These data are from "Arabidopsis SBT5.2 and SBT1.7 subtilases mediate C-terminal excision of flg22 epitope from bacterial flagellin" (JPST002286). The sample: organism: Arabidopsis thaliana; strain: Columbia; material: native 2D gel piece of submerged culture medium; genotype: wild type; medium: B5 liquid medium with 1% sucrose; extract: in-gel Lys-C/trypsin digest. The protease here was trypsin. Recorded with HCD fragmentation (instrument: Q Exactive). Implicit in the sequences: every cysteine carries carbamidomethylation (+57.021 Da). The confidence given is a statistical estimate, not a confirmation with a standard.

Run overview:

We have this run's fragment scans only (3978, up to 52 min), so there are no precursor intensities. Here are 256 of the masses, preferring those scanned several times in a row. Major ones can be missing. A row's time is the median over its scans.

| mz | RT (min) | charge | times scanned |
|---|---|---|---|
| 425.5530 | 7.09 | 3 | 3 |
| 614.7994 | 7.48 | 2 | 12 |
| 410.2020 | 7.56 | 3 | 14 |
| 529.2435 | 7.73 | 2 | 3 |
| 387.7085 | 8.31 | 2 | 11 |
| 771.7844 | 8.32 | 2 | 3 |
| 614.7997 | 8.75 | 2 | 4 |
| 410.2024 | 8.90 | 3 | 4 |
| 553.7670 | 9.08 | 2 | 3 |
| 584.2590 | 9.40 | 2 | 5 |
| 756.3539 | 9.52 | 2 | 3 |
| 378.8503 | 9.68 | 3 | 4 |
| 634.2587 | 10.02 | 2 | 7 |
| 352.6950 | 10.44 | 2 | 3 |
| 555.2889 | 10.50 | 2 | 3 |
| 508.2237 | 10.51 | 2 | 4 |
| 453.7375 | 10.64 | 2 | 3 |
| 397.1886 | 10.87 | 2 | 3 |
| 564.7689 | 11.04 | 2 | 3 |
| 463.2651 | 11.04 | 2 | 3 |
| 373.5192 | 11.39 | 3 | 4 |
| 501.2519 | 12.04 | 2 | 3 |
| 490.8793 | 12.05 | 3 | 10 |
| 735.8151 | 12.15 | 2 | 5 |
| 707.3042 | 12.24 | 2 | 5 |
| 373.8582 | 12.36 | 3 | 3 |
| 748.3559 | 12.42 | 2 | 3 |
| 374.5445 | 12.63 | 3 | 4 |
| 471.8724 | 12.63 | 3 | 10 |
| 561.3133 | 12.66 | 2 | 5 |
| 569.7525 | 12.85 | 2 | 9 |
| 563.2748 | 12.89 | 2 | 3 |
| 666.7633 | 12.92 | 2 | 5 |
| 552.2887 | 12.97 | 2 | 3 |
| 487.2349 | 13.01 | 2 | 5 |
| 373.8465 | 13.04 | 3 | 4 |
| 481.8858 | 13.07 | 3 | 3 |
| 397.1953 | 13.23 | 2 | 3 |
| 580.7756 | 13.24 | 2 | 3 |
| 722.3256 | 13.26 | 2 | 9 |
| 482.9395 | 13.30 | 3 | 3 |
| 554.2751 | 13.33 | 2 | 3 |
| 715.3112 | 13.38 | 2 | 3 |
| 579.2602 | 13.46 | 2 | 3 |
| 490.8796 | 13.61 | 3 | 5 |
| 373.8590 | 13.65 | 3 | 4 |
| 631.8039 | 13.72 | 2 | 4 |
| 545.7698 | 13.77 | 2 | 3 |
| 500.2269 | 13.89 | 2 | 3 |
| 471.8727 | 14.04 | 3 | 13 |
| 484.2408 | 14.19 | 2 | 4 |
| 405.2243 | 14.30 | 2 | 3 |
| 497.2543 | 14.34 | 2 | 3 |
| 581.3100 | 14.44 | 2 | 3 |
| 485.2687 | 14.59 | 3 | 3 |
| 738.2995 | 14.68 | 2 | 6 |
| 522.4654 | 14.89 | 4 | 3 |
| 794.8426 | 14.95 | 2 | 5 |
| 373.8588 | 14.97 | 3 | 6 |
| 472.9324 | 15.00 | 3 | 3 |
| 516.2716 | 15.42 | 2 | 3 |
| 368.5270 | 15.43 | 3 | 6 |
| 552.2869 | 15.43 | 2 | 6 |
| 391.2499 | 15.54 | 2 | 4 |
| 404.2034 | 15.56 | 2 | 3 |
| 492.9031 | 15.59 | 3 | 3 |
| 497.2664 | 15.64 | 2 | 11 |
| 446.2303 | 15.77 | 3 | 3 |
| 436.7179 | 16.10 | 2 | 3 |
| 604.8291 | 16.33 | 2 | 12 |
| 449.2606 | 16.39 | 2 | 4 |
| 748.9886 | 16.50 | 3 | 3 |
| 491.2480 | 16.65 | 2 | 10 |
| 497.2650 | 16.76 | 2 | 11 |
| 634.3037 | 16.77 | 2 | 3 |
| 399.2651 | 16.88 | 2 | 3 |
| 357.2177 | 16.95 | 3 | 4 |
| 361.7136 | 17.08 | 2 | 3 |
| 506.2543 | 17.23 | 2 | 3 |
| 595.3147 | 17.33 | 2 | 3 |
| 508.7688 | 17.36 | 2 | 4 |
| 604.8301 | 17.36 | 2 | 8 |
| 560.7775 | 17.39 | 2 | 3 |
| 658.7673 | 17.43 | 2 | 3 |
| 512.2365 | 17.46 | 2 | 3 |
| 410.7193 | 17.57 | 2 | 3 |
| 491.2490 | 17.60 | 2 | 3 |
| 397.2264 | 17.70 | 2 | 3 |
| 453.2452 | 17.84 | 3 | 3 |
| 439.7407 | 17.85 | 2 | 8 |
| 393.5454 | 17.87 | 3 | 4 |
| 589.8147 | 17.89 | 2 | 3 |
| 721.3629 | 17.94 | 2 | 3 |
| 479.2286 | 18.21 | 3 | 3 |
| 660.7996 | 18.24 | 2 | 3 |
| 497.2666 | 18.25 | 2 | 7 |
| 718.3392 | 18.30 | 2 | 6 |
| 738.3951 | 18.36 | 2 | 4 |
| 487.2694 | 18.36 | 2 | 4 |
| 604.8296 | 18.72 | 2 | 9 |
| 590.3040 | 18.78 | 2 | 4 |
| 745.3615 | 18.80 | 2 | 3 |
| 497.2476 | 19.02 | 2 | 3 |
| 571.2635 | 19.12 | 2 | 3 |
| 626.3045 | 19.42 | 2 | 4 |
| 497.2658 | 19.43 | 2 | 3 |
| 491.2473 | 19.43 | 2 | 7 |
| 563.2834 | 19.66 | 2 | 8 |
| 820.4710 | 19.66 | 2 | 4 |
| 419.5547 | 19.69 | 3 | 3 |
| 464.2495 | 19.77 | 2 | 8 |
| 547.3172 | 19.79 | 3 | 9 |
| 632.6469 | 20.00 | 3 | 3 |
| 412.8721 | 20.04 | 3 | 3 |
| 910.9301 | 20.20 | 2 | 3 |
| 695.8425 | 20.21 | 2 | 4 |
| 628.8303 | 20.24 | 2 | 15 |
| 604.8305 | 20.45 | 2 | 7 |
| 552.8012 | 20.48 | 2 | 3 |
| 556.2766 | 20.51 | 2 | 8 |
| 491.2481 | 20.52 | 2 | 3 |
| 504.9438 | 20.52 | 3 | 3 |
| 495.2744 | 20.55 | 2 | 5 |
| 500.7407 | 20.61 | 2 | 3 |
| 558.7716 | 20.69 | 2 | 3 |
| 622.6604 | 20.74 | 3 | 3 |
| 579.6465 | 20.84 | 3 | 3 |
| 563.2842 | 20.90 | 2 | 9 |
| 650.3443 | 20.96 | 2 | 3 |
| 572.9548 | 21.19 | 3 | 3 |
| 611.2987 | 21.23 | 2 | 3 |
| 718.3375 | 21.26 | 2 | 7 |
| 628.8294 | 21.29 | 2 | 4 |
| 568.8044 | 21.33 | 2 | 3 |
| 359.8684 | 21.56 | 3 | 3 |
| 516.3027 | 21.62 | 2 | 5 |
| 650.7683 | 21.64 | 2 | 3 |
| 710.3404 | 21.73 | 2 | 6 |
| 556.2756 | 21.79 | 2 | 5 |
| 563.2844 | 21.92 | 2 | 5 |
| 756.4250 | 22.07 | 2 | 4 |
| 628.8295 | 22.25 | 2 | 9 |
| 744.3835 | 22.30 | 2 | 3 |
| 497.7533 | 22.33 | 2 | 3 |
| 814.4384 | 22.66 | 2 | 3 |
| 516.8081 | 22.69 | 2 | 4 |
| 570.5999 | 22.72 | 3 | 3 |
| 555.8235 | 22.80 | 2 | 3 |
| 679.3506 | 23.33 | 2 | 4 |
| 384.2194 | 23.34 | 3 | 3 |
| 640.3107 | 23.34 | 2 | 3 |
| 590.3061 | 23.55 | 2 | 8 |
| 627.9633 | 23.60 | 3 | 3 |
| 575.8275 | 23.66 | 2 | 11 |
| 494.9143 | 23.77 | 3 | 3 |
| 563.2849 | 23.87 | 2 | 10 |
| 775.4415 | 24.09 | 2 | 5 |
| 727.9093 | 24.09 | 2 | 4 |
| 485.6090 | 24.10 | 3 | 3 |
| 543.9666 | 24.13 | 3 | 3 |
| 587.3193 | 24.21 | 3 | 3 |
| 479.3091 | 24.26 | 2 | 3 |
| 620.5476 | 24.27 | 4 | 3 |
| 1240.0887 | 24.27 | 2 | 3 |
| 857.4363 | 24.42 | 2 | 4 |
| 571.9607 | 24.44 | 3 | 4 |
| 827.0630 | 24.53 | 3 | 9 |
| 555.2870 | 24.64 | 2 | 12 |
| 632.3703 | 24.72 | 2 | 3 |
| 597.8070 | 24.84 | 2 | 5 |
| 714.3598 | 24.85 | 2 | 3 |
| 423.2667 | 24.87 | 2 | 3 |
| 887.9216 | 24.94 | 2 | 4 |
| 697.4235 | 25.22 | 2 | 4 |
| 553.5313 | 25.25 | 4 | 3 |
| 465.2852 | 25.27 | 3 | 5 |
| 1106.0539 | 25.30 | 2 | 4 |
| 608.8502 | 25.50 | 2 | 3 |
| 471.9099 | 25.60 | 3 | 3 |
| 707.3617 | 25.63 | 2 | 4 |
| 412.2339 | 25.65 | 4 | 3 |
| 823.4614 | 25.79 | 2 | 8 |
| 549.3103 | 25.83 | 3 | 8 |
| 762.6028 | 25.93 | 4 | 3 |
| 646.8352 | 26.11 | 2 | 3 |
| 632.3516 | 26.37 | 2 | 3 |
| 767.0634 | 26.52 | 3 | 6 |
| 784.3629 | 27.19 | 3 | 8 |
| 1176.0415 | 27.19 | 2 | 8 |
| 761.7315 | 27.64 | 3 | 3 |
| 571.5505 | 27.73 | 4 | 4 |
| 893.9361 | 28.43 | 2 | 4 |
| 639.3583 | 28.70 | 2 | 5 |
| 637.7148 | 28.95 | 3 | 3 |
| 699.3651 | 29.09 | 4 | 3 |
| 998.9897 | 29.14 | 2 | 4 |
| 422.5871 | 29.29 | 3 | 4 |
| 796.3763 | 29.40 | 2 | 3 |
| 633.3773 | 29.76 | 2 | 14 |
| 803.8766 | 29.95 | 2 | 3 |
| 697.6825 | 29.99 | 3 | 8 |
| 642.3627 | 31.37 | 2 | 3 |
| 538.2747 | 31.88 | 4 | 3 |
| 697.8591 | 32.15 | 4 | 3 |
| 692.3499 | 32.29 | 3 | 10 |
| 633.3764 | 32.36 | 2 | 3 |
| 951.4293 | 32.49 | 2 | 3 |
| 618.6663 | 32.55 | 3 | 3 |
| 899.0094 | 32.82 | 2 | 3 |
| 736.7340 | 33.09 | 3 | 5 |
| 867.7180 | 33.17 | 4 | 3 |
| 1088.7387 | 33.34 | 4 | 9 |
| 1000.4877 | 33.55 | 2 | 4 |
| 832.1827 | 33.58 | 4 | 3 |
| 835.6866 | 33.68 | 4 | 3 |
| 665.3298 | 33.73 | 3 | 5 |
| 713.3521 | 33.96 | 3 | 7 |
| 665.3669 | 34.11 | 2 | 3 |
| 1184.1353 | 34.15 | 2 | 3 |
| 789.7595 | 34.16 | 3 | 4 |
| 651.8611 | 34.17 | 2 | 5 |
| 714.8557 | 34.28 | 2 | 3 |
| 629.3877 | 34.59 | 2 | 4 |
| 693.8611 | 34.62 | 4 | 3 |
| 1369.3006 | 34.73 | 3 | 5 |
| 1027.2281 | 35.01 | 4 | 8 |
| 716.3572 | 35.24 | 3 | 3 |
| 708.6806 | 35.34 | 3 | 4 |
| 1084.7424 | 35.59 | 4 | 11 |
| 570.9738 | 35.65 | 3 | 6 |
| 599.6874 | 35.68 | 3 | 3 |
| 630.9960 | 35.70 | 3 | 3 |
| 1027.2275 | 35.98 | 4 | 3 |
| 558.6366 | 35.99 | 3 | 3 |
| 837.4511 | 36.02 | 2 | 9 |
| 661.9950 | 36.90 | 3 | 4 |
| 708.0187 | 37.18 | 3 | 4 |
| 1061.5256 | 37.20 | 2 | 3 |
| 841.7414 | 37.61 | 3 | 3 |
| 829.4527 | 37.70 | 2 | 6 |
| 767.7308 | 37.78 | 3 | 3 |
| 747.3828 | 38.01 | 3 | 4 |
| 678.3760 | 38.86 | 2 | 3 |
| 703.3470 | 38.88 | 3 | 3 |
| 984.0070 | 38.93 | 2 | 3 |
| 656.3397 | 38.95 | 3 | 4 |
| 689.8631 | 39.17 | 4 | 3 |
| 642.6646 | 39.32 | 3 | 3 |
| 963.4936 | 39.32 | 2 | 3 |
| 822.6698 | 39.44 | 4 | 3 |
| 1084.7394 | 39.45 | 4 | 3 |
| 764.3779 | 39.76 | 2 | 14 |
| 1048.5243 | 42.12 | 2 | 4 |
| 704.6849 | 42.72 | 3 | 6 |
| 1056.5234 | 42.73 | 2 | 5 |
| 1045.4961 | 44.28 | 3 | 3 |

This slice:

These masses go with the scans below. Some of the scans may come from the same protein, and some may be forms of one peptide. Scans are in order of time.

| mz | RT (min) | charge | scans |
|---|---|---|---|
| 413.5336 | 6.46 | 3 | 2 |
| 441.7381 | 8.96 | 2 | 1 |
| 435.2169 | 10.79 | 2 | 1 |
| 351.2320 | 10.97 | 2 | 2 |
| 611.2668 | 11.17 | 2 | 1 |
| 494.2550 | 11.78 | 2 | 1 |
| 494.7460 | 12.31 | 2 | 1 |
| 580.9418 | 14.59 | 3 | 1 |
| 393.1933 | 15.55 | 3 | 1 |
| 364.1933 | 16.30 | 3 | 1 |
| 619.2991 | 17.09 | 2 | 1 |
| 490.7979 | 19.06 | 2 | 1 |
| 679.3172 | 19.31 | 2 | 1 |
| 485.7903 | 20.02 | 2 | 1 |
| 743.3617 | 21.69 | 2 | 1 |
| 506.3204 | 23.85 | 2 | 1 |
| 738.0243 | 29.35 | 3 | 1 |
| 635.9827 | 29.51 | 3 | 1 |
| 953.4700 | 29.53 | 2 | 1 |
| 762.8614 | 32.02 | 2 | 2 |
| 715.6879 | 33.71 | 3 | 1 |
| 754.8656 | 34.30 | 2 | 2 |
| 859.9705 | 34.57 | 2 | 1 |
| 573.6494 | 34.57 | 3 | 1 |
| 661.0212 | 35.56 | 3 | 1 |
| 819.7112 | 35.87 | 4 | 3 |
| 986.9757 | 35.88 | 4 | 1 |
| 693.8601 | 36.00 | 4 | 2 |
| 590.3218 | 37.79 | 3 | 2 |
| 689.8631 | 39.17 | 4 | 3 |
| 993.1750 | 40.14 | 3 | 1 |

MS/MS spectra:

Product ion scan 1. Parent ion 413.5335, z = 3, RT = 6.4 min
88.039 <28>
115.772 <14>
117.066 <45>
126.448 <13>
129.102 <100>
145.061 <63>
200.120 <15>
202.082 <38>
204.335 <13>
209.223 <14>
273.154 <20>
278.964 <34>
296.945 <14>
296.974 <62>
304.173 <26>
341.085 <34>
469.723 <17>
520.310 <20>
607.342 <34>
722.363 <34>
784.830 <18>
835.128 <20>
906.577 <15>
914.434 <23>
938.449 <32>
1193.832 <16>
Fragment ions: y5 = 520.31 | y6 +S = 607.34 | y6 2+ = 304.17 | y7 +D = 722.36 | y9 +TD = 938.45 | y9 2+ = 469.72 | b2 +SG = 145.06 | b3 +G = 202.08 | y1-H2O = 129.10 | a2 = 117.07 | imm(D) = 88.04
Candidate: SGGVTDDSGSTKK 99%
From: Fasciclin-like arabinogalactan protein 9 (FLA9, Q9ZWA8, Arabidopsis thaliana)

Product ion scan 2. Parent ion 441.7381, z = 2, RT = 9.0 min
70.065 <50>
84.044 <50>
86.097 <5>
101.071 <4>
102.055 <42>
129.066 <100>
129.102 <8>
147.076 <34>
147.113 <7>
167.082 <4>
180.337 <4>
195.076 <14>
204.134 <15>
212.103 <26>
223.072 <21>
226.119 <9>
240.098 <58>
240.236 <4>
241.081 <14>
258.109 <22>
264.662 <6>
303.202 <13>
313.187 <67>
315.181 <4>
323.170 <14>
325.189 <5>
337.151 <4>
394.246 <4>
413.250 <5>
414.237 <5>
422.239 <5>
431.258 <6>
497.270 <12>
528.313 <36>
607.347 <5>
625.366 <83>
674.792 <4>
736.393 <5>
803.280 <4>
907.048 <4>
Fragment ions: y1 +K = 147.11 | y2 +G = 204.13 | y3 +V = 303.20 | y4 +Q = 431.26 | y5 +P = 528.31 | y5 2+ = 264.66 | y6 +P = 625.37 | y6 2+ = 313.19 | b2 +EQ = 258.11 | y1-H2O = 129.10 | y4-H2O = 413.25 | y4-NH3 = 414.24 | y7-NH3 = 736.39 | b2-H2O = 240.10 | b2-NH3 = 241.08 | b3-H2O = 337.15 | a1 = 102.06 | internal QP = 226.12 | internal QPP = 323.17 | internal PQV = 325.19 | internal PPQV = 422.24 | imm(P) = 70.07 | imm(E-H2O) = 84.04 | imm(Q) = 101.07
Candidate: EQPPQVGK 99%
From: Alpha-xylosidase 1 (XYL1, Q9S7Y7, Arabidopsis thaliana)

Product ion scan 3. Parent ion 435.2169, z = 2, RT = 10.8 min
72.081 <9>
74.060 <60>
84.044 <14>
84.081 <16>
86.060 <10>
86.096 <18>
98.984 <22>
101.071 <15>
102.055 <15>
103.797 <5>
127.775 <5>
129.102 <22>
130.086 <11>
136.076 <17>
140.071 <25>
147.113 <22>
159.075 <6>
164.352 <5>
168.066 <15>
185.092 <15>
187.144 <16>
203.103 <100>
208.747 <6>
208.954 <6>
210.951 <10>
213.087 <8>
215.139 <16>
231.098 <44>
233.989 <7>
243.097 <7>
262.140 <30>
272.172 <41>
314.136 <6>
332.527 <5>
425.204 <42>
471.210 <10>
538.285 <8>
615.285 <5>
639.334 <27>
Fragment ions: y1 +K = 147.11 | y2 +D = 262.14 | y3 +Y = 425.20 | y4 +I = 538.29 | y5 +T = 639.33 | b2 +TE = 231.10 | y1-H2O = 129.10 | y1-NH3 = 130.09 | b2-H2O = 213.09 | b3-H2O = 314.14 | a1 = 74.06 | a2 = 203.10 | internal TI-CO = 187.14 | internal TI = 215.14 | imm(E-H2O) = 84.04 | imm(K-NH3) = 84.08 | imm(L/I) = 86.10 | imm(E) = 102.06 | imm(Y) = 136.08
Candidate: TETIYDK 99%
From: non-specific serine/threonine protein kinase (SIF2, A0A1P8AVQ6, Arabidopsis thaliana)

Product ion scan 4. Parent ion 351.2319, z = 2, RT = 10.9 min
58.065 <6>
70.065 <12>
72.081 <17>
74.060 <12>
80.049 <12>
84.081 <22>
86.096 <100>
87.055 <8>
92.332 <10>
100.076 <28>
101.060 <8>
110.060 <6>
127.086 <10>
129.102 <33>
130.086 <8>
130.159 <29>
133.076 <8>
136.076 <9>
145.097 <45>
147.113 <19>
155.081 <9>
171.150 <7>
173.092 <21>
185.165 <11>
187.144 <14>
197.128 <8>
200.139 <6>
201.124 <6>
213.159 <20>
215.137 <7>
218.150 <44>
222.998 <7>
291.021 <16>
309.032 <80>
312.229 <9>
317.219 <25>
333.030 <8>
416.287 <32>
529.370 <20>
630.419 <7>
Fragment ions: y1 +K = 147.11 | y2 +A = 218.15 | y3 +V = 317.22 | y4 +V = 416.29 | y5 +I = 529.37 | y6 +T = 630.42 | b2 +AT = 173.09 | y1-H2O = 129.10 | y1-NH3 = 130.09 | y2-H2O = 200.14 | y2-NH3 = 201.12 | b2-H2O = 155.08 | a2 = 145.10 | internal IV-CO = 185.17 | internal TI-CO = 187.14 | internal TI-H2O = 197.13 | internal IV = 213.16 | internal TI = 215.14 | internal IVV = 312.23 | imm(V) = 72.08 | imm(T) = 74.06 | imm(K-NH3) = 84.08 | imm(L/I) = 86.10
Candidate: ATIVVAK 99%
From: Probable pectinesterase/pectinesterase inhibitor 46 (PME46, Q9FF78, Arabidopsis thaliana)

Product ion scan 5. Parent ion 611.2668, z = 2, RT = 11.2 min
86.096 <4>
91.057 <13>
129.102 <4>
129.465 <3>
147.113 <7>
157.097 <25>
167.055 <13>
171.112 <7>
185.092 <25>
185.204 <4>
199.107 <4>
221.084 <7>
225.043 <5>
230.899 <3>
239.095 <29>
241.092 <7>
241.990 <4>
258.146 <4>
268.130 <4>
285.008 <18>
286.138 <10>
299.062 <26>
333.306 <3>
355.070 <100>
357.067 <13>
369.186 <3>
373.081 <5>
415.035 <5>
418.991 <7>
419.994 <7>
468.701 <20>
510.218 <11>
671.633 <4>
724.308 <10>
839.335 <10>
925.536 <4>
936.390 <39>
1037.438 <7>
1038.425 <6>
Fragment ions: y1 +K = 147.11 | y6 = 724.31 | y7 +D = 839.34 | y8 +P = 936.39 | y8 2+ = 468.70 | y9 +T = 1037.44 | b2 +SP = 185.09 | b3 +T = 286.14 | y1-H2O = 129.10 | y9-H2O 2+ = 510.22 | b3-H2O = 268.13 | a2 = 157.10 | a3 = 258.15 | imm(L/I) = 86.10
Candidate: SPTPDCCSGLK 99%
From: Non-specific lipid transfer protein GPI-anchored 13 (LTPG13, O64864, Arabidopsis thaliana) (or a close relative)

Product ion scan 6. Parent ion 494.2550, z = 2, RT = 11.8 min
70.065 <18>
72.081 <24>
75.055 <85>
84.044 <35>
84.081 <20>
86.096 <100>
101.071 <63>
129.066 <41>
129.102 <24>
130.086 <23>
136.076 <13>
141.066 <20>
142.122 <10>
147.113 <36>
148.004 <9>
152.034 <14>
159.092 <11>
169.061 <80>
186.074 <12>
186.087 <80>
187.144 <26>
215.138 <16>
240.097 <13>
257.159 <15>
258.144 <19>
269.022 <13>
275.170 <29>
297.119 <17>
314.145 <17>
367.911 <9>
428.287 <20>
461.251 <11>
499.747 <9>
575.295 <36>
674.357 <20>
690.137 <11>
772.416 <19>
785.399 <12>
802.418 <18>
Fragment ions: y1 +K = 147.11 | y2 +Q = 275.17 | y3 +W = 461.25 | y4 +N = 575.30 | y5 +V = 674.36 | y6 +Q = 802.42 | b2 +GQ = 186.09 | b3 +Q = 314.15 | y1-H2O = 129.10 | y1-NH3 = 130.09 | y2-H2O = 257.16 | y2-NH3 = 258.14 | y6-NH3 = 785.40 | b2-NH3 = 169.06 | b3-NH3 = 297.12 | imm(V) = 72.08 | imm(Q-NH3) = 84.04 | imm(K-NH3) = 84.08 | imm(Q) = 101.07 | imm(W) = 159.09
Candidate: GQQVNWQK 99%
From: Beta-fructofuranosidase, insoluble isoenzyme CWINV3 (CWINV3, Q67XZ3, Arabidopsis thaliana)

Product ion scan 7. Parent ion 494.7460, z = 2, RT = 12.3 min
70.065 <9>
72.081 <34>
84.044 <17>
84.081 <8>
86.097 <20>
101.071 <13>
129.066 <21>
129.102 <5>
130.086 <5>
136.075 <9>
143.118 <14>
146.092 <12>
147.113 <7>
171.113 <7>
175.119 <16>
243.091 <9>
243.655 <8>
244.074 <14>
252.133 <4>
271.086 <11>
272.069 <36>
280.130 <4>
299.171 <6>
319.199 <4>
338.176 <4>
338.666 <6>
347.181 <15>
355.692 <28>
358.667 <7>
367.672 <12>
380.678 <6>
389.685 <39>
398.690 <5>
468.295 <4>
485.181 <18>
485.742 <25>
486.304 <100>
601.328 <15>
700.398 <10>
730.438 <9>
Fragment ions: y1 +R = 175.12 | y4 +PTI = 486.30 | y4 2+ = 243.66 | y5 +D = 601.33 | y6 +V = 700.40 | y4-H2O = 468.30 | b2-H2O = 271.09 | b2-NH3 = 272.07 | b4-H2O = 485.18 | a1 = 101.07 | prec-H2O 2+ = 485.74 | imm(P) = 70.07 | imm(V) = 72.08 | imm(Q-NH3) = 84.04 | imm(L/I) = 86.10
Candidate: QCVDPTIR 99%
From: Probable xyloglucan endotransglucosylase/hydrolase protein 26 (XTH26, Q9SVV2, Arabidopsis thaliana)

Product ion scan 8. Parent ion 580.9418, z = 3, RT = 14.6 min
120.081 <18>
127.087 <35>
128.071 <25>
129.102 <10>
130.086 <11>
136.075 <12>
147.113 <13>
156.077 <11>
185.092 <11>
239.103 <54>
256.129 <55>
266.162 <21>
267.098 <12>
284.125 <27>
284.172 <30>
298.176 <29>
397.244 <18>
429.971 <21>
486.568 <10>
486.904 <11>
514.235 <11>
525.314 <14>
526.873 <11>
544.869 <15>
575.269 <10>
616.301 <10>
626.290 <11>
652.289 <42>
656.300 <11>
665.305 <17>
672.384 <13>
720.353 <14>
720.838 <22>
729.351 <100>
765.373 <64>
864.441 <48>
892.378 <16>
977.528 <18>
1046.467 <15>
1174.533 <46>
Fragment ions: nothing assigned
Candidate: unknown
Part of the spectrum fits: SPIVISSESSR/2 at m/z 581.31, with b2 = 185.09 | b3 = 298.18 | b4 = 397.24 | y6 = 652.29 | y7 = 765.37 | y8 = 864.44 | y9 = 977.53

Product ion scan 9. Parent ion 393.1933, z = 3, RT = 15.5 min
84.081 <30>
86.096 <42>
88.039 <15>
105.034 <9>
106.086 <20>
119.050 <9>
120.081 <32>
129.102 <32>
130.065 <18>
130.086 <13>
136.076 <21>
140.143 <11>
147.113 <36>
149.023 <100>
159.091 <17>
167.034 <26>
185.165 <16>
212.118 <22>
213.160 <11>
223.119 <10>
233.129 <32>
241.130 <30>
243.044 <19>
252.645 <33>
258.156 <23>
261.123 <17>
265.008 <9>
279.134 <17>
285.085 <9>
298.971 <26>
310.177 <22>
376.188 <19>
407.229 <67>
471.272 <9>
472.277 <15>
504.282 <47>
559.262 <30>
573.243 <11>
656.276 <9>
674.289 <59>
Fragment ions: y1 +K = 147.11 | y2 +Y = 310.18 | y3 +P = 407.23 | y4 +P = 504.28 | y4 2+ = 252.65 | b2 +TR = 258.16 | b4 +WD = 559.26 | b5 +D = 674.29 | y1-H2O = 129.10 | y1-NH3 = 130.09 | b2-NH3 = 241.13 | b5-H2O = 656.28 | internal PY-CO = 233.13 | internal PY = 261.12 | internal RWDD = 573.24 | imm(K-NH3) = 84.08 | imm(D) = 88.04 | imm(Y) = 136.08 | imm(W) = 159.09
Candidate: TRWDDPPYK 99%
From: Alpha-xylosidase 1 (XYL1, Q9S7Y7, Arabidopsis thaliana)

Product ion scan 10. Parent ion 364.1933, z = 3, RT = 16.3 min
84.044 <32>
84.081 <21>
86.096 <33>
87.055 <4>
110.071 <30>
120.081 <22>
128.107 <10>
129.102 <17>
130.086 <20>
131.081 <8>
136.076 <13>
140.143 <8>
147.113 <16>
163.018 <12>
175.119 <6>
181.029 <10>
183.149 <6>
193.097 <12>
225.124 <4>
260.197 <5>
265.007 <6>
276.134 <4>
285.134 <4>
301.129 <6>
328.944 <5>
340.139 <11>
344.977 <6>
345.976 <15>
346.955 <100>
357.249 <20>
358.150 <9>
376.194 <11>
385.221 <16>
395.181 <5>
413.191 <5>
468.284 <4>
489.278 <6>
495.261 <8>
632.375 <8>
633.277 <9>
Fragment ions: y1 +K = 147.11 | y2 +L = 260.20 | y3 +P = 357.25 | y5 +FQ = 632.38 | y6 2+ +H = 385.22 | y8 2+ +GY = 495.26 | y1-H2O = 129.10 | y1-NH3 = 130.09 | y4-NH3 = 468.28 | a2 = 131.08 | internal GYH = 358.15 | internal HFQ = 413.19 | imm(Q-NH3) = 84.04 | imm(K-NH3) = 84.08 | imm(L/I) = 86.10 | imm(H) = 110.07 | imm(F) = 120.08 | imm(Y) = 136.08
Candidate: TGYHFQPLK 99%
From: Beta-fructofuranosidase, insoluble isoenzyme CWINV3 (CWINV3, Q67XZ3, Arabidopsis thaliana)

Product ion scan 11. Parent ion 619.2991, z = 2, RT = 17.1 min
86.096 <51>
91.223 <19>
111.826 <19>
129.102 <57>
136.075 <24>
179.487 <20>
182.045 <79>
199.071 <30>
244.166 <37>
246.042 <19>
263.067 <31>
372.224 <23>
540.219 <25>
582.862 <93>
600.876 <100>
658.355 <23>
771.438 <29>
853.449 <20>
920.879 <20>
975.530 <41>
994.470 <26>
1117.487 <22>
Fragment ions: y4 = 372.22 | y7 +NTA = 658.36 | y8 +I = 771.44 | y10 +GF = 975.53 | b2 +DM[Oxidation] = 263.07 | y1-H2O = 129.10 | b2-CH4SO = 199.07 | imm(L/I) = 86.10
Candidate: DM[Oxidation]GFINTAGPAK 90%
From: Probable pectinesterase/pectinesterase inhibitor 46 (PME46, Q9FF78, Arabidopsis thaliana)

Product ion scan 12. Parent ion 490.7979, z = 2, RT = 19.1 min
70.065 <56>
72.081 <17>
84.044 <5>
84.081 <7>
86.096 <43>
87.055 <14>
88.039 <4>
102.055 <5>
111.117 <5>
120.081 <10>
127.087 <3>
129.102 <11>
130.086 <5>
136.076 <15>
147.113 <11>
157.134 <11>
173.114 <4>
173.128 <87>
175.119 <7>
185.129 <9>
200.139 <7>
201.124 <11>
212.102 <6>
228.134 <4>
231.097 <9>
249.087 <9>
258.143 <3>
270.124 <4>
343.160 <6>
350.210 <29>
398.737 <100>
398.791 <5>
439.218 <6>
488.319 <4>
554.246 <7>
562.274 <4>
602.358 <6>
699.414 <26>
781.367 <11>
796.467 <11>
Fragment ions: y1 +R = 175.12 | y4 +LTV = 488.32 | y5 +N = 602.36 | y6 +P = 699.41 | y6 2+ = 350.21 | y7 +P = 796.47 | y7 2+ = 398.74 | b2 +LA = 185.13 | a2 = 157.13 | internal TV-CO = 173.13 | internal NL-CO = 200.14 | internal TV = 201.12 | internal PN = 212.10 | internal NL = 228.13 | imm(P) = 70.07 | imm(V) = 72.08 | imm(L/I) = 86.10 | imm(N) = 87.06
Candidate: LAPPNLTVR 99%
From: Peroxidase 39 (PER39, Q9SUT2, Arabidopsis thaliana)

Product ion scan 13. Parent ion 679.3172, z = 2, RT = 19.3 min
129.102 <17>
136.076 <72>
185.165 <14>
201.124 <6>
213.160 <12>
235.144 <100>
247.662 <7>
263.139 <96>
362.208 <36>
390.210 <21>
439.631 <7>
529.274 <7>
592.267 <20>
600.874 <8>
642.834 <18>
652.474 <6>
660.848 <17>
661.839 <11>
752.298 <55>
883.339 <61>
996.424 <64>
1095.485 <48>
Fragment ions: y3 +QSR = 390.21 | y5 +SD = 592.27 | y6 +C = 752.30 | y7 +M = 883.34 | y8 +L = 996.42 | y9 +V = 1095.49 | b2 +YV = 263.14 | b3 +V = 362.21 | a2 = 235.14 | internal VL-CO = 185.17 | internal VL = 213.16 | imm(Y) = 136.08
Candidate: YVVLMCSDQSR 99%
From: Beta-fructofuranosidase, insoluble isoenzyme CWINV3 (CWINV3, Q67XZ3, Arabidopsis thaliana) (or a close relative)

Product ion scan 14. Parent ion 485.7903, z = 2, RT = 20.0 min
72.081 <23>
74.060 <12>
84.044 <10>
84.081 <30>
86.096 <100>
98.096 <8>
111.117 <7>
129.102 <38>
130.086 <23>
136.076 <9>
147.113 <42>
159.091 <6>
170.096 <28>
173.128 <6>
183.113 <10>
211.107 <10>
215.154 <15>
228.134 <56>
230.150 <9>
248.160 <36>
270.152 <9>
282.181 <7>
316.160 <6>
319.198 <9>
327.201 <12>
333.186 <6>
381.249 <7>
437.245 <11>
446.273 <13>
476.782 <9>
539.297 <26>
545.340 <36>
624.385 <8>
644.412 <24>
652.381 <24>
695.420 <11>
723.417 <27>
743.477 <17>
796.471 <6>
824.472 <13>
Fragment ions: y1 +K = 147.11 | y2 +T = 248.16 | y3 +A = 319.20 | b5 = 539.30 | b5 2+ = 270.15 | b6 +L = 652.38 | b7 +A = 723.42 | b8 +T = 824.47 | y1-H2O = 129.10 | y1-NH3 = 130.09 | y2-H2O = 230.15 | a6 = 624.39 | a7 = 695.42 | a8 = 796.47 | prec-H2O 2+ = 476.78 | imm(V) = 72.08 | imm(T) = 74.06 | imm(E-H2O) = 84.04 | imm(K-NH3) = 84.08 | imm(L/I) = 86.10
Candidate: GRVPELATK 90%
From: Uncharacterized protein LOC142171364 (LOC142171364, A0AC58SXY4, Nicotiana tabacum)
Further peaks fit a co-eluting peptide: LNVVVISAR/2 at m/z 485.80, with b2 = 228.13 | b3 = 327.20 | y4 = 446.27 | y5 = 545.34 | y6 = 644.41 | y7 = 743.48

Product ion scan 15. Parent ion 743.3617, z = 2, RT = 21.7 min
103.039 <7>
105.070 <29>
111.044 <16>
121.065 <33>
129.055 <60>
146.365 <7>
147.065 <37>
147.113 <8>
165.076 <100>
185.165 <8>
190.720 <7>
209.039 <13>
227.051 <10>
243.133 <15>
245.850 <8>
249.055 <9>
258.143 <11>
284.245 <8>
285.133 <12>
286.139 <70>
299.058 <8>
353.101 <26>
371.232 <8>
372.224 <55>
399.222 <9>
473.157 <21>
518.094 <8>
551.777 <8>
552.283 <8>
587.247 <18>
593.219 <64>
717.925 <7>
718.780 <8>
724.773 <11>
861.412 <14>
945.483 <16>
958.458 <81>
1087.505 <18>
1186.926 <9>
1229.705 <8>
Fragment ions: y1 +K = 147.11 | y3 +PQ = 372.22 | y7 = 861.41 | y8 +P = 958.46 | y9 +E = 1087.51 | b3 +ADV = 286.14 | b4 +I = 399.22 | a3 = 258.14 | a4 = 371.23 | internal PSWTD = 587.25
Candidate: ADVIEPSWTDPQK 99%
From: Beta-fructofuranosidase, insoluble isoenzyme CWINV3 (CWINV3, Q67XZ3, Arabidopsis thaliana)

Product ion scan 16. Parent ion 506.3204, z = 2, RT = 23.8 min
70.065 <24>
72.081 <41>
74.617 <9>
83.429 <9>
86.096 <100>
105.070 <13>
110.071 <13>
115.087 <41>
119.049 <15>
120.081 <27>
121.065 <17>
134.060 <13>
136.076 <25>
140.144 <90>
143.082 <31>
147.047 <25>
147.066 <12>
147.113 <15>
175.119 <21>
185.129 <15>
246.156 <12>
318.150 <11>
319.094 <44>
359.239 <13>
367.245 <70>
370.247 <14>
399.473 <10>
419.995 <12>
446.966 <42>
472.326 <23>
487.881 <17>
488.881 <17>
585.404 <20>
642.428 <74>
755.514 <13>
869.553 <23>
Fragment ions: y1 +R = 175.12 | y2 +A = 246.16 | y3 +I = 359.24 | y4 +I = 472.33 | y5 +L = 585.40 | y6 +G = 642.43 | y7 +L = 755.51 | y9 +GG = 869.55 | b2 +AA = 143.08 | a2 = 115.09 | imm(L/I) = 86.10
Candidate: AAGGLGLIIAR 99%
From: Subtilisin-like protease SBT3.4 (SBT3.4, F4HPF1, Arabidopsis thaliana)

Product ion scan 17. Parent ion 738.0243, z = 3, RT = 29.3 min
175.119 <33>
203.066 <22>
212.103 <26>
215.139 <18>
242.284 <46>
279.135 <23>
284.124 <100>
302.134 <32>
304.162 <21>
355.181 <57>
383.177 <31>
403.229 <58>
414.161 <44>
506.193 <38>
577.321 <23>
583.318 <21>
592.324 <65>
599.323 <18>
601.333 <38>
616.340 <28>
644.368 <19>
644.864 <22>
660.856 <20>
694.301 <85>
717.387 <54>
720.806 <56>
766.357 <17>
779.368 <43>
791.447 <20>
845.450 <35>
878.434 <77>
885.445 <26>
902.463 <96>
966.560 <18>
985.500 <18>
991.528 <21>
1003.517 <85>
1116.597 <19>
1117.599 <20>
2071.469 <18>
Fragment ions: y1 +R = 175.12 | y2 +E = 304.16 | y3 +V = 403.23 | y5 +NV = 616.34 | y6 +T = 717.39 | y7 +Q = 845.45 | y8 +G = 902.46 | y9 +T = 1003.52 | y10 +L = 1116.60 | b2 +DS = 203.07 | b3 +V = 302.13 | y8-NH3 = 885.45 | y9-H2O = 985.50 | b3-H2O = 284.12 | internal PN = 212.10 | internal LT = 215.14 | internal PNSD = 414.16 | y10 iso1 = 1117.60
Candidate: DSVFPNSDSFLTGQTNVVER 99%
From: Glycerophosphodiester phosphodiesterase GDPDL1 (GDPDL1, Q7Y208, Arabidopsis thaliana)

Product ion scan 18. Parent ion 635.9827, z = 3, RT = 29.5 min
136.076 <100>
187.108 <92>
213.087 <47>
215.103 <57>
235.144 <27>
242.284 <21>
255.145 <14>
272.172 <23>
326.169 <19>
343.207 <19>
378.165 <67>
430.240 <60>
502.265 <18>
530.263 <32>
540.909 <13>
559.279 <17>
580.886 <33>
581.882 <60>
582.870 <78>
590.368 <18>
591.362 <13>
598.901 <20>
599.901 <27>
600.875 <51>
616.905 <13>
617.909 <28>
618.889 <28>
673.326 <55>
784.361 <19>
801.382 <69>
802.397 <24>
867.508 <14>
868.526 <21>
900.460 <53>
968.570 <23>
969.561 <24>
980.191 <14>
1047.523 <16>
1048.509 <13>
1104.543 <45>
Fragment ions: y2 +PR = 272.17 | y3 +A = 343.21 | y4 +S = 430.24 | y5 +E = 559.28 | y6 +N = 673.33 | y7 +Q = 801.38 | y8 +V = 900.46 | y9 +F = 1047.52 | y10 +G = 1104.54 | b2 +DV = 215.10 | b3 +Y = 378.17 | b7 = 802.40 | y2-NH3 = 255.15 | y7-NH3 = 784.36 | a2 = 187.11 | internal PD = 213.09 | internal PDL = 326.17 | internal PDLGF = 530.26 | imm(Y) = 136.08
Candidate: DVYVPDLGFVQNESAPR 99%
From: Beta-fructofuranosidase, insoluble isoenzyme CWINV3 (CWINV3, Q67XZ3, Arabidopsis thaliana)

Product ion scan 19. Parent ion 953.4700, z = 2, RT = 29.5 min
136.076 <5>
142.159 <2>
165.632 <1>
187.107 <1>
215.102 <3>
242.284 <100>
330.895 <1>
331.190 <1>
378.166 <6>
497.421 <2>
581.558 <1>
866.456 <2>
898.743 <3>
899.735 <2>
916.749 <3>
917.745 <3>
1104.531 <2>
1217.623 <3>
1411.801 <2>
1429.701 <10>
Same neutral mass as scan 18, in a different charge state and at about the same time. Shared peaks include that scan's b2, b3 and y10.
Fragment ions: y10 = 1104.53 | y11 +L = 1217.62 | y13 +PD = 1429.70 | b2 +DV = 215.10 | b3 +Y = 378.17 | a2 = 187.11 | imm(Y) = 136.08
Candidate: DVYVPDLGFVQNESAPR 90%
From: Beta-fructofuranosidase, insoluble isoenzyme CWINV3 (CWINV3, Q67XZ3, Arabidopsis thaliana)

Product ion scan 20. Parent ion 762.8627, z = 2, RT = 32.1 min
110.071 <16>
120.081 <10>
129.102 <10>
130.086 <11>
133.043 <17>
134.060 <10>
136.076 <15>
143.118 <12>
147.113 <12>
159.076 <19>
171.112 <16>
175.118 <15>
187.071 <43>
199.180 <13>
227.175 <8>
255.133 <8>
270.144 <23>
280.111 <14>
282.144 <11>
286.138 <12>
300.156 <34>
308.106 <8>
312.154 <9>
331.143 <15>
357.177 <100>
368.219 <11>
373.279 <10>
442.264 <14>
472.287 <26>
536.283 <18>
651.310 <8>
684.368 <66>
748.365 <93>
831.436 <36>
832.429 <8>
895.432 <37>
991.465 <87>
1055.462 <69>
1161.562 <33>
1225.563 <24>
Fragment ions: y1 +R = 175.12 | y4 +LTM[Oxidation] = 536.28 | y5 +D = 651.31 | y6 +P = 748.37 | y7 +F = 895.43 | y8 +C = 1055.46 | y10 +GI = 1225.56 | b2 +DA = 187.07 | b3 +L = 300.16 | b4 +G = 357.18 | y4-CH4SO = 472.29 | y6-CH4SO = 684.37 | y7-CH4SO = 831.44 | y8-CH4SO = 991.47 | y10-CH4SO = 1161.56 | b3-H2O = 282.14 | a2 = 159.08 | internal LG-CO = 143.12 | internal LG = 171.11 | internal CF-CO = 280.11 | internal CF = 308.11 | internal GIC = 331.14 | imm(F) = 120.08 | imm(C(cam)) = 133.04
Candidate: DALGICFPDLTM[Oxidation]R 99%
From: Glycerophosphodiester phosphodiesterase GDPDL3 (GDPDL3, Q9SZ11, Arabidopsis thaliana)

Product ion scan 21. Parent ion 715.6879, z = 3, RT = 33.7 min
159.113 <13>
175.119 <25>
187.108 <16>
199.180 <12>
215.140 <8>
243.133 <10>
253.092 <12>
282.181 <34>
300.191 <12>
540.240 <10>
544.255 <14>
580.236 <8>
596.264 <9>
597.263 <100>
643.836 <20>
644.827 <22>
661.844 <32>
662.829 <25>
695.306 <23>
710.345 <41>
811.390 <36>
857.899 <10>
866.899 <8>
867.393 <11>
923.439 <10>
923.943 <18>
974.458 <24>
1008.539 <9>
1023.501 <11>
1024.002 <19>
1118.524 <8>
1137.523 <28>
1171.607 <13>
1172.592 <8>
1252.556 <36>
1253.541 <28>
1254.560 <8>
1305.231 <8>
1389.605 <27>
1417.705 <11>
Fragment ions: y1 +R = 175.12 | y4 +SYD = 540.24 | y5 +G = 597.26 | y6 +I = 710.35 | y7 +T = 811.39 | y8 +Y = 974.46 | y9 +Y = 1137.52 | y10 +D = 1252.56 | y11 +H = 1389.61 | y11 2+ = 695.31 | y14 2+ +ETL = 866.90 | y15 2+ +I = 923.44 | y17 2+ +SL = 1023.50 | b2 +VS = 187.11 | b3 +L = 300.19 | b9 = 1008.54 | b10 +Y = 1171.61 | y5-NH3 = 580.24 | y14-H2O 2+ = 857.90 | b3-H2O = 282.18 | b12-H2O = 1417.71 | a2 = 159.11 | internal TL = 215.14 | internal IE = 243.13 | internal HD = 253.09 | y14 2+ iso1 = 867.39 | y15 2+ iso1 = 923.94 | y17 2+ iso1 = 1024.00
Candidate: VSLIETLHDYYTIGSYDR 99%
From: Beta-fructofuranosidase, insoluble isoenzyme CWINV3 (CWINV3, Q67XZ3, Arabidopsis thaliana)

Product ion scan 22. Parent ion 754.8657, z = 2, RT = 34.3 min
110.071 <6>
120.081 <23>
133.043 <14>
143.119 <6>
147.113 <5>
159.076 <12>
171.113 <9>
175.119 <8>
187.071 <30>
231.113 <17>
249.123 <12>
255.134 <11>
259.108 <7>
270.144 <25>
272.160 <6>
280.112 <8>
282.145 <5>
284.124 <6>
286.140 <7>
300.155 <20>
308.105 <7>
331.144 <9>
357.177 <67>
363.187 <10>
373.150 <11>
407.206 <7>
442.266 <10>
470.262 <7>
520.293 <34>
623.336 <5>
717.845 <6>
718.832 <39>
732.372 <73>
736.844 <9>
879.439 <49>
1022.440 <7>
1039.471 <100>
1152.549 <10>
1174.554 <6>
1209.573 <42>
Against scan 20, this peptide measures about 15.99 Da lighter. Shared peaks include scan 20's b2, b3, b4 and y1. Moved by the same mass: scan 20's y4 to 520.29, y6 to 732.37, y7 to 879.44, y8 to 1039.47, y10 to 1209.57.
Fragment ions: y1 +R = 175.12 | y3 +TM = 407.21 | y4 +L = 520.29 | y6 +PD = 732.37 | y7 +F = 879.44 | y8 +C = 1039.47 | y9 +I = 1152.55 | y10 +G = 1209.57 | b2 +DA = 187.07 | b3 +L = 300.16 | b4 +G = 357.18 | b5 +I = 470.26 | y8-NH3 = 1022.44 | b3-H2O = 282.15 | a2 = 159.08 | a3 = 272.16 | a5 = 442.27 | internal LG-CO = 143.12 | internal LG = 171.11 | internal CF-CO = 280.11 | internal CF = 308.11 | internal GIC = 331.14 | imm(F) = 120.08 | imm(C(cam)) = 133.04
Candidate: DALGICFPDLTMR 99%
From: Glycerophosphodiester phosphodiesterase GDPDL3 (GDPDL3, Q9SZ11, Arabidopsis thaliana)

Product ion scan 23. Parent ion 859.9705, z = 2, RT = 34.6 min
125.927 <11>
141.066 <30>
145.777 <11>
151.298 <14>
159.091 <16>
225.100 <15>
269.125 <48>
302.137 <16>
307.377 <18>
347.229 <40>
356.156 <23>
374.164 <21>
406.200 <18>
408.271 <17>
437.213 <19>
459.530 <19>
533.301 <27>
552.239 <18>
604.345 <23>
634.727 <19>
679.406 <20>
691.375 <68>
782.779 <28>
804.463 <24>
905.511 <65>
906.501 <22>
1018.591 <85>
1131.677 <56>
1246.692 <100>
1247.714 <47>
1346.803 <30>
Fragment ions: y3 +SLK = 347.23 | y4 +W = 533.30 | y5 +A = 604.35 | y6 +S = 691.38 | y7 +L = 804.46 | y8 +T = 905.51 | y9 +L = 1018.59 | y10 +I = 1131.68 | y11 +D = 1246.69 | b4 = 374.16 | b2-H2O = 141.07 | b3-H2O = 269.13 | b4-H2O = 356.16 | internal SVD = 302.14 | imm(W) = 159.09
Candidate: GTQSVDILTLSAWSLK 99%
From: Beta-fructofuranosidase, insoluble isoenzyme CWINV3 (CWINV3, Q67XZ3, Arabidopsis thaliana)

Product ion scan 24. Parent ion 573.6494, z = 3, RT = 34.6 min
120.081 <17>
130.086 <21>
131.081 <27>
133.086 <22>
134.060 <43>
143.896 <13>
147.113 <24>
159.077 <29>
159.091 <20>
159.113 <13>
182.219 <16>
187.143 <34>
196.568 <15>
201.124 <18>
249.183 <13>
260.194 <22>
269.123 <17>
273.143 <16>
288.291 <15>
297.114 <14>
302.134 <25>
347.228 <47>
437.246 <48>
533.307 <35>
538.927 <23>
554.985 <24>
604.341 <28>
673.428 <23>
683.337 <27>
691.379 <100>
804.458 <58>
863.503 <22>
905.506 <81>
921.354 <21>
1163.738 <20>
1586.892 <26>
Same neutral mass as scan 23, in a different charge state and at about the same time. Shared peaks include that scan's y3, y4, y5, y6, y7 and y8.
Fragment ions: y1 +K = 147.11 | y2 +L = 260.19 | y3 +S = 347.23 | y4 +W = 533.31 | y5 +A = 604.34 | y6 +S = 691.38 | y7 +L = 804.46 | y8 +T = 905.51 | b2 +GT = 159.08 | y1-NH3 = 130.09 | b3-H2O = 269.12 | b7-H2O = 683.34 | a2 = 131.08 | internal LS = 201.12 | internal SVD = 302.13 | imm(W) = 159.09
Candidate: GTQSVDILTLSAWSLK 99%
From: Beta-fructofuranosidase, insoluble isoenzyme CWINV3 (CWINV3, Q67XZ3, Arabidopsis thaliana)

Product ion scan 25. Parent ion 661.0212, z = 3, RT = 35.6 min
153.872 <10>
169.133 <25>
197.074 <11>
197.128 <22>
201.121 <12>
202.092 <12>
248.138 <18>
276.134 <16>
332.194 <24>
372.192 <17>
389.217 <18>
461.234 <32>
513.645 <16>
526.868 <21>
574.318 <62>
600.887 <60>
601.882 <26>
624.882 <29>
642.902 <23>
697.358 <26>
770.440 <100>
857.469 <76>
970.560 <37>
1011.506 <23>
Fragment ions: y3 +QGK = 332.19 | y4 +E = 461.23 | y5 +L = 574.32 | y7 +PV = 770.44 | y8 +S = 857.47 | y9 +I = 970.56 | b2 +QF = 276.13 | b3 +L = 389.22 | b9 = 1011.51 | b3-NH3 = 372.19 | a2 = 248.14 | internal PV-CO = 169.13 | internal PV = 197.13 | internal IS = 201.12
Candidate: QFLLGSSFMISPVLEQGK 90%
From: Alpha-xylosidase 1 (XYL1, Q9S7Y7, Arabidopsis thaliana)

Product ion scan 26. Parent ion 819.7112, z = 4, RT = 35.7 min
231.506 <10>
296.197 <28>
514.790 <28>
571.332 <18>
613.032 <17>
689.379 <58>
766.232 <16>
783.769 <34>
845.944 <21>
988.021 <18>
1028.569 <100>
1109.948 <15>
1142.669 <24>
Fragment ions: y10 = 1028.57 | y10 2+ = 514.79 | y11 2+ +L = 571.33 | b3-H2O = 296.20
Candidate: VTLPAPLNFVNVHLYQNTILPTQQGGLISK 60%
From: Alpha-xylosidase 1 (XYL1, Q9S7Y7, Arabidopsis thaliana), if the peptide is right

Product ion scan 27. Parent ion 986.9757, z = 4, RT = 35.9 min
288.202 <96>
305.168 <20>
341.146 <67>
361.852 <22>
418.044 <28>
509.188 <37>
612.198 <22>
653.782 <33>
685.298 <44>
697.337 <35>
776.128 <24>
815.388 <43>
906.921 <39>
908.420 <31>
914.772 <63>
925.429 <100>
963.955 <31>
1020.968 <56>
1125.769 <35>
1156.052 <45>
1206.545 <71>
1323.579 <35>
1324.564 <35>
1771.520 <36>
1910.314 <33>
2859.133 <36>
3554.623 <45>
Fragment ions: y2 +LR = 288.20 | y5 +YMD = 697.34 | y7 +PM = 925.43 | y10 +GSH = 1206.55 | y20 2+ = 1156.05 | internal PNE = 341.15 | internal YTED = 509.19
Candidate: LVPNEPYTLYTEDVSAINLNTDLYGSHPMYMDLR 60%
From: Alpha-xylosidase 1 (XYL1, Q9S7Y7, Arabidopsis thaliana), if the peptide is right

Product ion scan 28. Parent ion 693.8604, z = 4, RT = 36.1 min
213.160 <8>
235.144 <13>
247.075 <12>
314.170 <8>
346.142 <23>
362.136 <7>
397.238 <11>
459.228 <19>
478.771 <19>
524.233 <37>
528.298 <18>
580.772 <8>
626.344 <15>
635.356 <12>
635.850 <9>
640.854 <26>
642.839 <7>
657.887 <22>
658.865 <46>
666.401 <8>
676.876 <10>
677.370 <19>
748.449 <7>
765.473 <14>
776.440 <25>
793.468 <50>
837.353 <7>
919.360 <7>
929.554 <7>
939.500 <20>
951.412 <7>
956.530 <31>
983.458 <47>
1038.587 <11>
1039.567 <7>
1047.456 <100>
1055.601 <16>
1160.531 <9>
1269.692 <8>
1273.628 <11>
Fragment ions: y9 = 1047.46 | y9 2+ = 524.23 | y10 +L = 1160.53 | y10 2+ = 580.77 | y11 +L = 1273.63 | b7 = 793.47 | b7 2+ = 397.24 | b8 +Y = 956.53 | b8 2+ = 478.77 | b9 +V = 1055.60 | b9 2+ = 528.30 | b11 +VD = 1269.69 | b11 2+ = 635.36 | y9-CH4SO = 983.46 | b6-NH3 = 677.37 | b7-NH3 = 776.44 | b8-NH3 = 939.50 | b9-NH3 = 1038.59 | b11-H2O 2+ = 626.34 | a7 = 765.47 | internal VL = 213.16 | internal DM = 247.08 | internal VVD = 314.17 | internal VDM = 346.14 | internal DMVL = 459.23
Candidate: QQRPLAVYVVDMVLLPGEM[Oxidation]FGEHK 90%
From: Fasciclin-like arabinogalactan protein 9 (FLA9, Q9ZWA8, Arabidopsis thaliana)

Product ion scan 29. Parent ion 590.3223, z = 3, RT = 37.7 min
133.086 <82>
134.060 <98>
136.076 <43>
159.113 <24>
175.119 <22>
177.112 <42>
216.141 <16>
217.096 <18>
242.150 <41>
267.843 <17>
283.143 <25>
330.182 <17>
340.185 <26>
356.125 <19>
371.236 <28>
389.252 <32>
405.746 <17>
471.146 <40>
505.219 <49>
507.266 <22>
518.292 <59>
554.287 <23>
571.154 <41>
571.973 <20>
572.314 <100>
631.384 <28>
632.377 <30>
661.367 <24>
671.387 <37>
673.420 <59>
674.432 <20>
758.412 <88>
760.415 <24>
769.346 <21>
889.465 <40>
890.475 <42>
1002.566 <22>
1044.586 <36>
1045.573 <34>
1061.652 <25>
Fragment ions: y1 +R = 175.12 | y3 +TL = 389.25 | y4 +E = 518.29 | y5 +I = 631.38 | y6 +E = 760.42 | y7 +E = 889.47 | y8 +I = 1002.57 | y3-H2O = 371.24 | y7 iso1 = 890.48
Candidate: ELLQWPIEEIETLR 99%
From: Beta-fructofuranosidase, insoluble isoenzyme CWINV3 (CWINV3, Q67XZ3, Arabidopsis thaliana)

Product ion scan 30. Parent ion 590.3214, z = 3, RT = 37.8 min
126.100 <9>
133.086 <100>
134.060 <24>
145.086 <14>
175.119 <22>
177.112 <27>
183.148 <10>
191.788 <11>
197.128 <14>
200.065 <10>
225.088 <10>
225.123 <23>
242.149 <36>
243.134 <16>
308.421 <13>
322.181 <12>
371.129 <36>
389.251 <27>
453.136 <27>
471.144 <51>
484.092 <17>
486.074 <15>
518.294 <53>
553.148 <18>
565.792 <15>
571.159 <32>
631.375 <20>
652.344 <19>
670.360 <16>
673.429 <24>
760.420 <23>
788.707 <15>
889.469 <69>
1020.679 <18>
The same precursor as scan 29 and at about the same time. Recurring here: that scan's y1, y3, y4, y5, y6 and y7.
Fragment ions: y1 +R = 175.12 | y3 +TL = 389.25 | y4 +E = 518.29 | y5 +I = 631.38 | y6 +E = 760.42 | y7 +E = 889.47 | b2 +EL = 243.13 | b5 +LQW = 670.36 | b2-H2O = 225.12 | b5-H2O = 652.34
Candidate: ELLQWPIEEIETLR 99%
From: Beta-fructofuranosidase, insoluble isoenzyme CWINV3 (CWINV3, Q67XZ3, Arabidopsis thaliana)

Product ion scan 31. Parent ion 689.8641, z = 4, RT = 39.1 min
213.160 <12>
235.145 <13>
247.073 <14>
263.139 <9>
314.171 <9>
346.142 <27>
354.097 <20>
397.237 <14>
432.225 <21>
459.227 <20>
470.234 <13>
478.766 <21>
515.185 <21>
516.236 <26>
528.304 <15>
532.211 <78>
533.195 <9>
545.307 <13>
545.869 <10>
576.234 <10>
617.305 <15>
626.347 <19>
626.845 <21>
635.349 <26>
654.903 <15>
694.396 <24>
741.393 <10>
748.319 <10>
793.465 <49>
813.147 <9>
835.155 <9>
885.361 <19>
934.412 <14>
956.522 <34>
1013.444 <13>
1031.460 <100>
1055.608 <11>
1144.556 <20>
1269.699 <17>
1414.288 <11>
Against scan 28, this peptide measures about 15.99 Da lighter. The peaks in common include that scan's b7, b7 2+, b8, b8 2+, b9, b9 2+, b11 and b11 2+. Moved by the same mass, divided by the ion's charge: scan 28's y9 to 1031.46, y9 2+ to 516.24, y10 to 1144.56.
Fragment ions: y4 = 470.23 | y5 +F = 617.31 | y8 +GEM = 934.41 | y9 +P = 1031.46 | y9 2+ = 516.24 | y10 +L = 1144.56 | b6 = 694.40 | b7 +V = 793.47 | b7 2+ = 397.24 | b8 +Y = 956.52 | b8 2+ = 478.77 | b9 +V = 1055.61 | b9 2+ = 528.30 | b11 +VD = 1269.70 | b11 2+ = 635.35 | y9-H2O = 1013.44 | b11-H2O 2+ = 626.35 | b11-NH3 2+ = 626.85 | b13-H2O 2+ = 741.39 | internal VL = 213.16 | internal VY-CO = 235.15 | internal DM = 247.07 | internal VY = 263.14 | internal VVD = 314.17 | internal VDM = 346.14 | internal DMVL = 459.23
Candidate: QQRPLAVYVVDMVLLPGEMFGEHK 90%
From: Fasciclin-like arabinogalactan protein 9 (FLA9, Q9ZWA8, Arabidopsis thaliana)

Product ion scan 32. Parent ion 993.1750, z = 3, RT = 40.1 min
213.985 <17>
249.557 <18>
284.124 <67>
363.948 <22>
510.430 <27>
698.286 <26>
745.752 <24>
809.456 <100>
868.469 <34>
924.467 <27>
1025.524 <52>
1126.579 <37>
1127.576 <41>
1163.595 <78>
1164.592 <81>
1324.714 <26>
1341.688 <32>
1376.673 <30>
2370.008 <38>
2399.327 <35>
Fragment ions: y7 = 809.46 | y9 +TD = 1025.52 | y10 +T = 1126.58 | y12 +SY = 1376.67 | b8 = 868.47 | b13 = 1341.69 | y10 iso1 = 1127.58
Candidate: SPITVQEISGSELIFSYTTDPFTFAVK 90%
From: Alpha-xylosidase 1 (XYL1, Q9S7Y7, Arabidopsis thaliana)

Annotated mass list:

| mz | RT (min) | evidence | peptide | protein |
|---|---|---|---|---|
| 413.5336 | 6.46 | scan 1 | SGGVTDDSGSTKK | FLA9 |
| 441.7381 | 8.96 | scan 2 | EQPPQVGK | XYL1 |
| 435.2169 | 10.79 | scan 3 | TETIYDK | SIF2 |
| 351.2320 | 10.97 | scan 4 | ATIVVAK | PME46 |
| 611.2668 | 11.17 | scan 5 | SPTPDCCSGLK | LTPG13 (or a close relative) |
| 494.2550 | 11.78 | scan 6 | GQQVNWQK | CWINV3 |
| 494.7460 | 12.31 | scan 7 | QCVDPTIR | XTH26 |
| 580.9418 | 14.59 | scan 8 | unlabelled | - |
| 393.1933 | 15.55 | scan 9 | TRWDDPPYK | XYL1 |
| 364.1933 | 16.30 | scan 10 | TGYHFQPLK | CWINV3 |
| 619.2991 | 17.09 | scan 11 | DM[Oxidation]GFINTAGPAK | PME46 |
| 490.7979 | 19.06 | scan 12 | LAPPNLTVR | PER39 |
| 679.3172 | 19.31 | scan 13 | YVVLMCSDQSR | CWINV3 (or a close relative) |
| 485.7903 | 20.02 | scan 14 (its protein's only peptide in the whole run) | GRVPELATK | Uncharacterized protein LOC142171364 (A0AC58SXY4) (rests on one peptide) |
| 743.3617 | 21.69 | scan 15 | ADVIEPSWTDPQK | CWINV3 |
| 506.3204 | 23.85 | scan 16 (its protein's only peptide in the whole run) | AAGGLGLIIAR | SBT3.4 (rests on one peptide) |
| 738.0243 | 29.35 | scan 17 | DSVFPNSDSFLTGQTNVVER | GDPDL1 |
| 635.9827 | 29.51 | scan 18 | DVYVPDLGFVQNESAPR | CWINV3 |
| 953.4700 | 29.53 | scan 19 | DVYVPDLGFVQNESAPR | CWINV3 |
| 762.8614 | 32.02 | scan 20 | DALGICFPDLTM[Oxidation]R | GDPDL3 |
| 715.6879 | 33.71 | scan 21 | VSLIETLHDYYTIGSYDR | CWINV3 |
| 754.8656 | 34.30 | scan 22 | DALGICFPDLTMR | GDPDL3 |
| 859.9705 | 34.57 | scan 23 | GTQSVDILTLSAWSLK | CWINV3 |
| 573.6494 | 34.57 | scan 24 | GTQSVDILTLSAWSLK | CWINV3 |
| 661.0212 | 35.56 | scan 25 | QFLLGSSFMISPVLEQGK | XYL1 |
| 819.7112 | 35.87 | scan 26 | VTLPAPLNFVNVHLYQNTILPTQQGGLISK (uncertain) | XYL1, if the peptide is right |
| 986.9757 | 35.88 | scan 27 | LVPNEPYTLYTEDVSAINLNTDLYGSHPMYMDLR (uncertain) | XYL1, if the peptide is right |
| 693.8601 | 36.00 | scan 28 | QQRPLAVYVVDMVLLPGEM[Oxidation]FGEHK | FLA9 |
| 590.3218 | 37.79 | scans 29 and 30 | ELLQWPIEEIETLR | CWINV3 |
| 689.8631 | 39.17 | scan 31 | QQRPLAVYVVDMVLLPGEMFGEHK | FLA9 |
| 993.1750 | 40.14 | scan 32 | SPITVQEISGSELIFSYTTDPFTFAVK | XYL1 |

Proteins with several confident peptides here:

- Scans 1, 28 and 31: 2 peptides of Fasciclin-like arabinogalactan protein 9 (FLA9, Q9ZWA8, Arabidopsis thaliana). These scans cover residues 168-191 and 203-215 of its 247 residues.
- Scans 2, 9, 25 and 32: 4 peptides of Alpha-xylosidase 1 (XYL1, Q9S7Y7, Arabidopsis thaliana). These scans cover residues 102-109, 117-143, 480-488 and 689-706 of its 915 residues. Scans 26 and 27 may belong here too.
- Scans 4 and 11: 2 peptides of Probable pectinesterase/pectinesterase inhibitor 46 (PME46, Q9FF78, Arabidopsis thaliana). These scans cover residues 256-262 and 349-360 of its 564 residues.
- Scans 6, 10, 13, 15, 18, 19, 21, 23, 24, 29 and 30: 8 peptides of Beta-fructofuranosidase, insoluble isoenzyme CWINV3 (CWINV3, Q67XZ3, Arabidopsis thaliana). These scans cover residues 40-48, 266-283, 286-302, 360-381, 414-426, 475-485 and 554-569 of its 594 residues. 1 of the peptides could also come from a close relative.